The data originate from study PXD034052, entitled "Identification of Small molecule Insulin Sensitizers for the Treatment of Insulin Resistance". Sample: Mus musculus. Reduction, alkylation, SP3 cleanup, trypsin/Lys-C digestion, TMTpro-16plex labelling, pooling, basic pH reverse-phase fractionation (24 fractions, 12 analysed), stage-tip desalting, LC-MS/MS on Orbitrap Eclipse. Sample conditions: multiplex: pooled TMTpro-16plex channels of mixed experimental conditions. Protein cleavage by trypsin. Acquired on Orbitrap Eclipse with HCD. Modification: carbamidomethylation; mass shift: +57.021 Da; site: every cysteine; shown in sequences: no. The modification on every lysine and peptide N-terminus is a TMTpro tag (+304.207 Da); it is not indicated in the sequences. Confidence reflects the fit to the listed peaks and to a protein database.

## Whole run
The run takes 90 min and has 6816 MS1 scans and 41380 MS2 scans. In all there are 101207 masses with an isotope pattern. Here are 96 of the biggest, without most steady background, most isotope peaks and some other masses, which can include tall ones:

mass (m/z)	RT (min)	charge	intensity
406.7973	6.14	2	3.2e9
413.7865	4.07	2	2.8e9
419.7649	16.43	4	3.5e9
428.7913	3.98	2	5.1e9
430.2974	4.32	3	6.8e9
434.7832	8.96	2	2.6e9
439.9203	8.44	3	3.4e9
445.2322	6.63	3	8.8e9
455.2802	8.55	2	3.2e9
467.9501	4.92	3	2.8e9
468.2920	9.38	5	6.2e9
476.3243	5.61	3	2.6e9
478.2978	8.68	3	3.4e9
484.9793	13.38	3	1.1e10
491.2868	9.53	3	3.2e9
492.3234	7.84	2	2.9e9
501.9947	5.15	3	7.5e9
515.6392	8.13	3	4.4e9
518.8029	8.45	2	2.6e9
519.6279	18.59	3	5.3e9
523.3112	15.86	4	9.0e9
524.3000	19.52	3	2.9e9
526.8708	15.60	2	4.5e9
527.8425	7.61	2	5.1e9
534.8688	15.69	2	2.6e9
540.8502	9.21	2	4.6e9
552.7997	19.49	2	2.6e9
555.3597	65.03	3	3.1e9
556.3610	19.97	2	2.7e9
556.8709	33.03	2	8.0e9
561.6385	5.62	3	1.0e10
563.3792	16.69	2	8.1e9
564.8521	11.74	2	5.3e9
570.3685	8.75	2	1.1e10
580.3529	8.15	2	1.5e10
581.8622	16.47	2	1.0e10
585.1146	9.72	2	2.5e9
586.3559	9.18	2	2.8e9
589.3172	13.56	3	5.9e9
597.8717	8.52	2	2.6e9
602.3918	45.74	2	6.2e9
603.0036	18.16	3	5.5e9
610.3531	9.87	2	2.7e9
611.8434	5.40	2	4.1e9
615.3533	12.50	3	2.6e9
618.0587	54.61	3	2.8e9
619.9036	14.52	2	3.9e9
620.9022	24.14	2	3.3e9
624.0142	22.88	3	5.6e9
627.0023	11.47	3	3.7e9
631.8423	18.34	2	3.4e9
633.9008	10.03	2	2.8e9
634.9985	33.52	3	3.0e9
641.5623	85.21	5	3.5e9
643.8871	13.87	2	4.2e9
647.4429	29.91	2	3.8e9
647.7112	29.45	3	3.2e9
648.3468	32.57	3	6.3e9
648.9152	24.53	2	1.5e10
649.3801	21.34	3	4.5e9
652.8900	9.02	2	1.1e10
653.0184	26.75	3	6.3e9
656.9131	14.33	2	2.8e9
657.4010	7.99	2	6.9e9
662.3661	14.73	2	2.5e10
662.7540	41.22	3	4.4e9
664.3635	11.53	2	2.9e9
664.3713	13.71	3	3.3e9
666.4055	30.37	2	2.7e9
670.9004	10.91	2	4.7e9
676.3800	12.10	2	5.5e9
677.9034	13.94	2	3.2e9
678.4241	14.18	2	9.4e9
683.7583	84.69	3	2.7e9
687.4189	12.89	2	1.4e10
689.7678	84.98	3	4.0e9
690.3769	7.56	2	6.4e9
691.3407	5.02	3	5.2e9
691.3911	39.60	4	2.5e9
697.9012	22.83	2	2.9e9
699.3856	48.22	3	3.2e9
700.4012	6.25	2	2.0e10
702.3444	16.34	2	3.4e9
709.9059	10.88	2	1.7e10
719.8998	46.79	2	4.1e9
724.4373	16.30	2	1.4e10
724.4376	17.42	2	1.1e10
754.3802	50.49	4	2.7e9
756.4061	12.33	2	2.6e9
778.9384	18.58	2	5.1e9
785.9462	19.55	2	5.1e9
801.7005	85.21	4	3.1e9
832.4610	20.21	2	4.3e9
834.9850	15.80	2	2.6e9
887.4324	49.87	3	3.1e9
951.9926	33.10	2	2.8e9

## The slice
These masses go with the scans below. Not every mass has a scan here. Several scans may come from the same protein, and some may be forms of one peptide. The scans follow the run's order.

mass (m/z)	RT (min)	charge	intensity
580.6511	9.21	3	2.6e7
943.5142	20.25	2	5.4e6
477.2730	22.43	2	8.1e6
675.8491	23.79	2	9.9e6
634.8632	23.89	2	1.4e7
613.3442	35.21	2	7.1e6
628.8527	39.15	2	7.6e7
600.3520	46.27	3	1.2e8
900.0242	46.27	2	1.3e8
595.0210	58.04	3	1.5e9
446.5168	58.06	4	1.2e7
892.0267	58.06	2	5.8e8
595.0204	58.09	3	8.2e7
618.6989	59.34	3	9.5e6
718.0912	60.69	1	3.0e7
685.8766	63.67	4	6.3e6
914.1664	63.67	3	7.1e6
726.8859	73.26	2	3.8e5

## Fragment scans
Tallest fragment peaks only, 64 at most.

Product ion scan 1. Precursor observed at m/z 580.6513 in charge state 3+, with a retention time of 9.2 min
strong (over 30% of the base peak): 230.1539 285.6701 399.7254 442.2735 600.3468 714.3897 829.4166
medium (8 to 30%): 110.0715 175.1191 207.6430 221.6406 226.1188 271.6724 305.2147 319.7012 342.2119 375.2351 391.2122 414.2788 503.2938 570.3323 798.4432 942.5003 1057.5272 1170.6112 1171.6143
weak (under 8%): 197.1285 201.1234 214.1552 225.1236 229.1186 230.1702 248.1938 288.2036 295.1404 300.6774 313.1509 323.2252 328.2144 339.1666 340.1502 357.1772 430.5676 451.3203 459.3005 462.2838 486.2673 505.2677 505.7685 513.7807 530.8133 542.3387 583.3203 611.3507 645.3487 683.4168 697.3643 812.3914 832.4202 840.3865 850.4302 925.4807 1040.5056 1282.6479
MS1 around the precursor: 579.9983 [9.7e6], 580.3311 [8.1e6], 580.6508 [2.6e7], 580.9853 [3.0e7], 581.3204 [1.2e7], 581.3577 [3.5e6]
Peptide: HQLDIDNPQSIR
Estimated confidence: confident
Labelled peaks:
442.2735: b1+
285.6701: b2++
600.3468: y5+
399.7254: b4++
714.3897: y6+
829.4166: y7+
414.2788: a1+
1057.5272: y9+
570.3323: b2+
942.5003: y8+
391.2122: b4-NH3++
175.1191: y1+
221.6406: b1++
798.4432: b4+
305.2147: whole tag
110.0715: immonium H
375.2351: y3+
342.2119: b3++
503.2938: y4+
1170.6112: y10+
226.1188: int PQ
583.3203: y5-NH3+
201.1234: int SI
313.1509: int PQS
697.3643: y6-NH3+
300.6774: y5++
486.2673: y4-NH3+
513.7807: b6++
1040.5056: y9-NH3+
542.3387: a2+
683.4168: b3+
229.1186: int LD
288.2036: y2+
357.1772: int QLD
812.3914: y7-NH3+
295.1404: int PQS-H2O
505.7685: b6-NH3++ isotope
925.4807: y8-NH3+
505.2677: b6-NH3++

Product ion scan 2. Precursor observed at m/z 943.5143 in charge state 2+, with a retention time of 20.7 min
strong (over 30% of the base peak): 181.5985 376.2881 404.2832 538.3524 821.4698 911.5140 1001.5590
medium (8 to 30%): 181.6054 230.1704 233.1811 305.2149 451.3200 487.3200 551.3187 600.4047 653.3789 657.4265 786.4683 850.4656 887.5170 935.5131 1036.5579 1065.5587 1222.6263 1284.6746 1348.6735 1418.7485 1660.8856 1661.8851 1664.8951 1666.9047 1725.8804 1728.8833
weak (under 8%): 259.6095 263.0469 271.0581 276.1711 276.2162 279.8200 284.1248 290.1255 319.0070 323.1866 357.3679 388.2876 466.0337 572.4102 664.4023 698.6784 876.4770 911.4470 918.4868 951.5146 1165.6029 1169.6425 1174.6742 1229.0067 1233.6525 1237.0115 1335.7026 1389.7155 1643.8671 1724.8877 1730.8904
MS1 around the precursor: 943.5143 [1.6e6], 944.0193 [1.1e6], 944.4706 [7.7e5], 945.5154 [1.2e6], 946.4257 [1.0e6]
Peptide: VM(ox)LGETNPADSK
Estimated confidence: confident
Labelled peaks:
911.5140: precursor-CH4SO++
821.4698: y5+
538.3524: y2+
404.2832: b1+
376.2881: a1+
1001.5590: b7-CH4SO+
935.5131: y6+
1418.7485: y11-CH4SO+
305.2149: whole tag
1284.6746: b10-CH4SO+
1222.6263: y9+
786.4683: b5-CH4SO+
551.3187: b2+
451.3200: y1+
1036.5579: y7+
1065.5587: b7+
653.3789: y3+
487.3200: b2-CH4SO+
600.4047: b3-CH4SO+
850.4656: b5+
887.5170: b6-CH4SO+
1348.6735: b10+
657.4265: b4-CH4SO+
951.5146: b6+
664.4023: b3+
1335.7026: y10+
918.4868: y6-NH3+
284.1248: int PAD
1233.6525: b9+
1169.6425: b9-CH4SO+
1165.6029: y8+

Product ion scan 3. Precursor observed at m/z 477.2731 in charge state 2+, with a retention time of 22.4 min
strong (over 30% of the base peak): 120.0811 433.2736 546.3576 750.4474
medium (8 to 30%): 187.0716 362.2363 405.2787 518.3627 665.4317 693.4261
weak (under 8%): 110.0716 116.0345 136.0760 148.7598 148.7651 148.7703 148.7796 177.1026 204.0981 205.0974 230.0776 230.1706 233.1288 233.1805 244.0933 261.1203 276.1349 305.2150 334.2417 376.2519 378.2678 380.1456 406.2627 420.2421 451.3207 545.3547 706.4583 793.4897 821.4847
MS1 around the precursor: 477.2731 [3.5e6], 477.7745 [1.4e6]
Peptide: GALFGAN
Estimated confidence: confident
Labelled peaks:
546.3576: b3+
433.2736: b2+
120.0811: immonium F
750.4474: b5+
693.4261: b4+
518.3627: a3+
362.2363: b1+
405.2787: a2+
665.4317: a4+
187.0716: y2-NH3+
205.0974: int FG
204.0981: y2+
793.4897: a6+
305.2150: whole tag
821.4847: b6+
276.1349: int FGA
177.1026: int FG-CO
261.1203: y3+
116.0345: y1-NH3+
244.0933: y3-NH3+
334.2417: a1+

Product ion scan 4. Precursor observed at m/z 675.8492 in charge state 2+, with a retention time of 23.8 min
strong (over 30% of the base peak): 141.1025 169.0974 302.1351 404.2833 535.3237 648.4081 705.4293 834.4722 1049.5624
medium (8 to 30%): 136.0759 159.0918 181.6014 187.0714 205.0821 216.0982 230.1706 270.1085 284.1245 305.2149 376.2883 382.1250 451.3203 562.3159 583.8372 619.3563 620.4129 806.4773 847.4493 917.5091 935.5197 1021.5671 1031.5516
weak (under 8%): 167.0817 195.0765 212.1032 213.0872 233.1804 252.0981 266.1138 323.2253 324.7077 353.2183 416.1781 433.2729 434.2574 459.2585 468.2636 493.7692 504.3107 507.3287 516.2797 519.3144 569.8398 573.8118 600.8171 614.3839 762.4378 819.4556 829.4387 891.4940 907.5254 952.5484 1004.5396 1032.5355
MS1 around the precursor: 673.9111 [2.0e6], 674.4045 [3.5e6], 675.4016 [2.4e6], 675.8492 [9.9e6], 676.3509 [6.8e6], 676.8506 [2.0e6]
Peptide: VMLGETNPAD
Estimated confidence: confident
Labelled peaks:
535.3237: b2+
648.4081: b3+
302.1351: y3+
404.2833: b1+
834.4722: b5+
705.4293: b4+
1049.5624: b7+
169.0974: int PA
141.1025: int PA-CO
917.5091: b6-H2O+
935.5197: b6+
376.2883: a1+
806.4773: a5+
305.2149: whole tag
1031.5516: b7-H2O+
1021.5671: a7+
205.0821: y2+
284.1245: y3-H2O+
620.4129: a3+
216.0982: int TN
187.0714: y2-H2O+
212.1032: int NP
907.5254: a6+
507.3287: a2+
1032.5355: b7-NH3+
416.1781: y4+

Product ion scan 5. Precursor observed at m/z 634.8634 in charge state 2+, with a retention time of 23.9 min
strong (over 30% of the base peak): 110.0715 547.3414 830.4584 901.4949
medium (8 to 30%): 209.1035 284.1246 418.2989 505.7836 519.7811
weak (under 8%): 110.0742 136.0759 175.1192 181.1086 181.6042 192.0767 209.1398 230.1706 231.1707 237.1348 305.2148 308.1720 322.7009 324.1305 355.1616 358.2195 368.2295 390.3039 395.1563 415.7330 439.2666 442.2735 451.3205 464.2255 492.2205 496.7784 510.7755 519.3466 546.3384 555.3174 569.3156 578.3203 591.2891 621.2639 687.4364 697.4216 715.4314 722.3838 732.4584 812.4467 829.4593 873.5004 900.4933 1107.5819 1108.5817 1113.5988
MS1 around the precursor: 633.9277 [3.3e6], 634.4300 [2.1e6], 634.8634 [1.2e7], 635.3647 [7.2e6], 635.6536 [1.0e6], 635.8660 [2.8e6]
Peptide: IEPADAHVL
Estimated confidence: confident
Labelled peaks:
901.4949: b6+
110.0715: immonium H
830.4584: b5+
547.3414: b2+
418.2989: b1+
519.7811: b7++
284.1246: int PAD
209.1035: int AH
237.1348: int HV
873.5004: a6+
209.1398: int HV-CO
715.4314: b4+
368.2295: y3+
308.1720: int AHV
390.3039: a1+
492.2205: int PADAH
181.1086: int AH-CO
722.3838: y7+
305.2148: whole tag
439.2666: y4+
569.3156: b8++
355.1616: int PADA
519.3466: a2+
591.2891: int PADAHV
687.4364: a4+
324.1305: int DAH
231.1707: y2+
812.4467: b5-H2O+
510.7755: b7-H2O++
697.4216: b4-H2O+

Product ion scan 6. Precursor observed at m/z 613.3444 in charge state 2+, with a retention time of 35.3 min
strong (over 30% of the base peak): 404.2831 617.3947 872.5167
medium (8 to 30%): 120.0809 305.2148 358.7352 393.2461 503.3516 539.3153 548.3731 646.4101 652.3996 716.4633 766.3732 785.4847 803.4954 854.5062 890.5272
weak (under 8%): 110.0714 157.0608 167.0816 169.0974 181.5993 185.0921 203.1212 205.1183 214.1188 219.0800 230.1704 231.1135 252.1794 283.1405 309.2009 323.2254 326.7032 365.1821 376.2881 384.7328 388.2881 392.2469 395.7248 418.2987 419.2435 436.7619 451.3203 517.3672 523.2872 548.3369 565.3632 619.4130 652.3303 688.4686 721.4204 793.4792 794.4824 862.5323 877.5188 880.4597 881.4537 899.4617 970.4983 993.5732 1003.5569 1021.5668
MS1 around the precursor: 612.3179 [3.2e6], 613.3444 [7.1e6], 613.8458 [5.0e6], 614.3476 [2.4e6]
Peptide: VVNVSSMVS
Estimated confidence: confident
Labelled peaks:
617.3947: b3+
872.5167: b6-H2O+
404.2831: b1+
890.5272: b6+
503.3516: b2+
716.4633: b4+
785.4847: b5-H2O+
803.4954: b5+
305.2148: whole tag
376.2881: a1+
1003.5569: b7-H2O+
205.1183: y2+
688.4686: a4+
862.5323: a6+
1021.5668: b7+
214.1188: int VN
219.0800: int SM
993.5732: a7+

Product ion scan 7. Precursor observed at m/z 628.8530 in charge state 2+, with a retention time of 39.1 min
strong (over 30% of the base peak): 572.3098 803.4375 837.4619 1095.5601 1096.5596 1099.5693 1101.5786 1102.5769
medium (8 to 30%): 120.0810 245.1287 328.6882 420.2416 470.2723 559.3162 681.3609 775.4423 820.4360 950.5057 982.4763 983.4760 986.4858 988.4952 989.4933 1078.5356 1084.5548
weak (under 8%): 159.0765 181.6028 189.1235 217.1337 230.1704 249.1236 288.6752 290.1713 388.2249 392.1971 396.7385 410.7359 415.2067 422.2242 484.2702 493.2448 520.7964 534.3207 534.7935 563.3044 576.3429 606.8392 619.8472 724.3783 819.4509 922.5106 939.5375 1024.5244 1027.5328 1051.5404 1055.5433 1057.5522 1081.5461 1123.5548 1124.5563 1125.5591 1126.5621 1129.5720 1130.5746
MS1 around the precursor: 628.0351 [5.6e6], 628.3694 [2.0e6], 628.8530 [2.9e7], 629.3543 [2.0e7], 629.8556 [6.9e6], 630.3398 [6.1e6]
Peptide: DRPFFTGL
Estimated confidence: confident
Labelled peaks:
837.4619: y7+
803.4375: b4-NH3+
559.3162: b2-NH3+
120.0810: immonium F
681.3609: y6+
420.2416: b1+
950.5057: b5-NH3+
820.4360: y7-NH3+
189.1235: y2+
563.3044: b7++
392.1971: int PFF
576.3429: b2+
290.1713: y3+
534.7935: b6++
619.8472: precursor-H2O++
493.2448: int PFFT
819.4509: y7-H2O+
410.7359: b4++
484.2702: b5++

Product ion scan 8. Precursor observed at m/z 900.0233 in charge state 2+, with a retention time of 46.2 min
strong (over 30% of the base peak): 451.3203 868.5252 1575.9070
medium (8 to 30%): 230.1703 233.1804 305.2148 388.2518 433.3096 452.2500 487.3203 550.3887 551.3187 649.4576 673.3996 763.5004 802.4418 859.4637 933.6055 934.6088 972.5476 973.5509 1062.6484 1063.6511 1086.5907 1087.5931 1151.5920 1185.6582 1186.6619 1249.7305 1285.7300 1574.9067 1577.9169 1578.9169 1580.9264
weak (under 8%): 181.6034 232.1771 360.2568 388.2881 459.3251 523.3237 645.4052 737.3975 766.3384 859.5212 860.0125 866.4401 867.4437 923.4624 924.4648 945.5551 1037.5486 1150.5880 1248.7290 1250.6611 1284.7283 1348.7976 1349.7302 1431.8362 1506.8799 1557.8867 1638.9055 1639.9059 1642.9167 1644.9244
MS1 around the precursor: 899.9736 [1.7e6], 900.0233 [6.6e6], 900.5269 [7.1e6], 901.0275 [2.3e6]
Peptide: M(ox)VWEGLNVVK
Estimated confidence: confident
Labelled peaks:
451.3203: y1+
550.3887: y2+
452.2500: b1+
487.3203: b2-CH4SO+
934.6088: y6+ isotope
802.4418: b4-CH4SO+
763.5004: y4+
305.2148: whole tag
933.6055: y6+
1086.5907: b7-CH4SO+
551.3187: b2+
433.3096: y1-H2O+
859.4637: b5-CH4SO+
649.4576: y3+
1063.6511: y7+ isotope
673.3996: b3-CH4SO+
1185.6582: b8-CH4SO+
972.5476: b6-CH4SO+
1062.6484: y7+
867.4437: b4+ isotope
866.4401: b4+
737.3975: b3+
924.4648: b5+ isotope
1284.7283: b9-CH4SO+
923.4624: b5+
1248.7290: y8+
523.3237: a2+
1150.5880: b7+

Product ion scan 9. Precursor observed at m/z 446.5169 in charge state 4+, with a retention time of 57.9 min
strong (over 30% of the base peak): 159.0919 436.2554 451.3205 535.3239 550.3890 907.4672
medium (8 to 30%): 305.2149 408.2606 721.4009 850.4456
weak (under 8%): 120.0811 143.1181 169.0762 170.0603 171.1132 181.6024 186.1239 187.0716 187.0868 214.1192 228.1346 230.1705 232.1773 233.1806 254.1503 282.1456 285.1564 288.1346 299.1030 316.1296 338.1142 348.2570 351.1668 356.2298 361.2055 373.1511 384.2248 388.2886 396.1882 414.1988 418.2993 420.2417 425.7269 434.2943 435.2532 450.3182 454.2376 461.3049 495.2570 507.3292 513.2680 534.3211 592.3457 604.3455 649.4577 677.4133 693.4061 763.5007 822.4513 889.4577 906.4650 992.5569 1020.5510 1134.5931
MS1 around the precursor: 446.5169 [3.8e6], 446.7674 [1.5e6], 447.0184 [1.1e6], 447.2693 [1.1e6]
Against scan 8, the neutral mass is about 15.99 Da lighter. Recurring here: that scan's y1+, y2+, y3+ and y4+. Shifted by that mass: scan 8's b1+ to 436.2554, b2+ to 535.3239, b3+ to 721.4009, b4+ to 850.4456, b5+ to 907.4672.
Peptide: MVWEGLNVVK
Estimated confidence: confident
Labelled peaks:
451.3205: y1+
436.2554: b1+
535.3239: b2+
907.4672: b5+
159.0919: immonium W
550.3890: y2+
721.4009: b3+
305.2149: whole tag
408.2606: a1+
850.4456: b4+
507.3292: a2+
143.1181: int GL-CO
285.1564: int GLN
1020.5510: b6+
186.1239: int NV-CO
228.1346: int LN
316.1296: int WE
693.4061: a3+
171.1132: int GL
1134.5931: b7+
649.4577: y3+
373.1511: int WEG
889.4577: b5-H2O+
187.0716: int EG
763.5007: y4+
384.2248: int GLNV
992.5569: a6+
414.1988: int EGLN
822.4513: a4+
214.1192: int NV
434.2943: y1-NH3+
288.1346: int WE-CO

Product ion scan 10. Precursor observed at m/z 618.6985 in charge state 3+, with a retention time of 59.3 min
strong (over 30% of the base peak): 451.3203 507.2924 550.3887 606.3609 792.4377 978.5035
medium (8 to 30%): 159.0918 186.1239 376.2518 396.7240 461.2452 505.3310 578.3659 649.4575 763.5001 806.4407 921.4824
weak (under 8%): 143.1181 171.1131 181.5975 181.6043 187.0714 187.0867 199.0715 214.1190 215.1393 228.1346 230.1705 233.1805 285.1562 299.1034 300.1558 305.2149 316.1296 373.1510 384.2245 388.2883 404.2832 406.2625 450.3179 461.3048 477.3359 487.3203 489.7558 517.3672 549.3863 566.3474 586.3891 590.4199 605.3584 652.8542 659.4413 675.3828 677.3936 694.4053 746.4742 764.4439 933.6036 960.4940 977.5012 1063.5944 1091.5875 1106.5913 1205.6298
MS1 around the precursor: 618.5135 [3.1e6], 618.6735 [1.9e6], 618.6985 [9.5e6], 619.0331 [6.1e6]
Relative to scan 9, this peptide measures about 71.04 Da heavier. The peaks in common include that scan's y1+, y2+, y3+ and y4+. Moved by the same mass: scan 9's b1+ to 507.2924 (b2+ here), b2+ to 606.3609 (b3+ here), b3+ to 792.4377 (b4+ here), b4+ to 921.4824 (b5+ here), b5+ to 978.5035 (b6+ here).
Peptide: AMVWEGLNVVK
Estimated confidence: confident
Labelled peaks:
606.3609: b3+
550.3887: y2+
451.3203: y1+
978.5035: b6+
507.2924: b2+
792.4377: b4+
159.0918: immonium W
921.4824: b5+
763.5001: y4+
649.4575: y3+
376.2518: b1+
578.3659: a3+
186.1239: int NV-CO
305.2149: whole tag
373.1510: int WEG
316.1296: int WE
764.4439: a4+
1091.5875: b7+
228.1346: int LN
1205.6298: b8+
143.1181: int GL-CO
171.1131: int GL
285.1562: int GLN
187.0714: int EG
746.4742: y4-NH3+
960.4940: b6-H2O+
214.1190: int NV
933.6036: y6+
300.1558: int EGL
1063.5944: a7+
384.2245: int GLNV

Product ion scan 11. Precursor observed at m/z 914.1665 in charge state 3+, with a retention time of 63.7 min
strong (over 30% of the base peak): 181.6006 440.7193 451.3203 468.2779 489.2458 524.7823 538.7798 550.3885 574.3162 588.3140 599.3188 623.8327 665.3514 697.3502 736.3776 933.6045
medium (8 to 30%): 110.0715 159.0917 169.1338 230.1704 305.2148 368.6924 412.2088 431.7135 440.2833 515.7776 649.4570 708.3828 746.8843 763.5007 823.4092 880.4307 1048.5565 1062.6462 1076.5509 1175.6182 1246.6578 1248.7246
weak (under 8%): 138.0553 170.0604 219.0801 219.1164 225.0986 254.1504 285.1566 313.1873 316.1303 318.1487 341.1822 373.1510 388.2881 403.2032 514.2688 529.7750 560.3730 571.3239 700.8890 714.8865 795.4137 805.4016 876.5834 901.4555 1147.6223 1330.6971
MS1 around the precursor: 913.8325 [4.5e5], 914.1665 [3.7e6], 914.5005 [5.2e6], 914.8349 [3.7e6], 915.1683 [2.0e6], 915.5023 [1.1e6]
Compared with scan 8, the neutral mass is about 941.45 Da heavier. The peaks in common include scan 8's y1+, y2+, y3+, y4+, y6+, y7+ and y8+.
Peptide: YMHSGPVVAM(ox)VWEGLNVVK
Estimated confidence: confident
Labelled peaks:
451.3203: y1+
538.7798: b7++
550.3885: y2+
623.8327: b9++
588.3140: b8++
440.7193: b5++
599.3188: b2+
697.3502: b10++
489.2458: b6++
736.3776: b3+
468.2779: b1+
933.6045: y6+
880.4307: b5+
763.5007: y4+
431.7135: b5-H2O++
823.4092: b4+
649.4570: y3+
1175.6182: b8+
1076.5509: b7+
368.6924: b3++
708.3828: a3+
746.8843: b11++
1048.5565: a7+
110.0715: immonium H
412.2088: b4++
305.2148: whole tag
159.0917: immonium W
440.2833: a1+
1246.6578: b9+
1062.6462: y7+
1248.7246: y8+
254.1504: int GPV
529.7750: b7-H2O++
403.2032: b4-H2O++
219.0801: int AM(ox)
318.1487: int VAM(ox)
795.4137: a4+
1147.6223: a8+
876.5834: y5+
373.1510: int WEG
313.1873: int NVV
514.2688: int PVVAM(ox)
571.3239: a2+
341.1822: int SGPV
805.4016: b4-H2O+
285.1566: int GLN
316.1303: int WE
225.0986: int HS

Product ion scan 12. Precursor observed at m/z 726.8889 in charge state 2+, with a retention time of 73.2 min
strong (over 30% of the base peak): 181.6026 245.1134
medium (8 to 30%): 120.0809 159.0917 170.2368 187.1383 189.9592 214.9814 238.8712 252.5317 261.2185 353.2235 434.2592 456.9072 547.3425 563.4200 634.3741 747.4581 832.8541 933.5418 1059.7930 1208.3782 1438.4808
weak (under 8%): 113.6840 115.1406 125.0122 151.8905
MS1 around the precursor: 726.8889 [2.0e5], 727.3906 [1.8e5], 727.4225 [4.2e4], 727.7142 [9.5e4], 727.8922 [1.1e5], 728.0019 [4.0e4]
Peptide: EISLWFQPE
Estimated confidence: confident
Labelled peaks:
245.1134: y2+
634.3741: b3+
747.4581: b4+
547.3425: b2+
159.0917: immonium W
120.0809: immonium F
434.2592: b1+
933.5418: b5+

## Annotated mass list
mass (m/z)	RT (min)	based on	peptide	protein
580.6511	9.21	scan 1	HQLDIDNPQSIR	Cbr1
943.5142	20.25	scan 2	VM(ox)LGETNPADSK	Nme1 (or a close relative)
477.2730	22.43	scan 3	GALFGAN	Atp6v1e1
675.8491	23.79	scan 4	VMLGETNPAD	Nme1 (or a close relative)
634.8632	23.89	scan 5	IEPADAHVL	Naa50
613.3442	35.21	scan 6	VVNVSSMVS	Cbr1
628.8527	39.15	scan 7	DRPFFTGL	Nme1
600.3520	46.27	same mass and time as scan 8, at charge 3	M(ox)VWEGLNVVK	Nme1 (or a close relative)
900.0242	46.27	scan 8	M(ox)VWEGLNVVK	Nme1 (or a close relative)
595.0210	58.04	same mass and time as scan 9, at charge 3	MVWEGLNVVK	Nme1 (or a close relative)
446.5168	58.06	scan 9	MVWEGLNVVK	Nme1 (or a close relative)
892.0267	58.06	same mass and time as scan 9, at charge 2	MVWEGLNVVK	Nme1 (or a close relative)
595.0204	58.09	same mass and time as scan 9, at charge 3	MVWEGLNVVK	Nme1 (or a close relative)
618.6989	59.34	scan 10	AMVWEGLNVVK	Nme1 (or a close relative)
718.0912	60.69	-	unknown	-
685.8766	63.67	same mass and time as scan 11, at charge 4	YMHSGPVVAM(ox)VWEGLNVVK	Nme1
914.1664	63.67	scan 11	YMHSGPVVAM(ox)VWEGLNVVK	Nme1
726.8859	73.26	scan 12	EISLWFQPE	Nme1

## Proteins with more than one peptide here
- Scans 1 and 6: 2 peptides of Carbonyl reductase [NADPH] 1 (Cbr1, P48758). These scans cover residues 60-71 and 135-143 of its 277 residues.
- Scans 2, 4, 7, 8, 9, 10, 11 and 12: 7 peptides of Nucleoside diphosphate kinase A (Nme1, P15532). These scans cover residues 57-64, 67-85, 89-100 and 129-137 of its 152 residues. 4 of the peptides could also come from a close relative.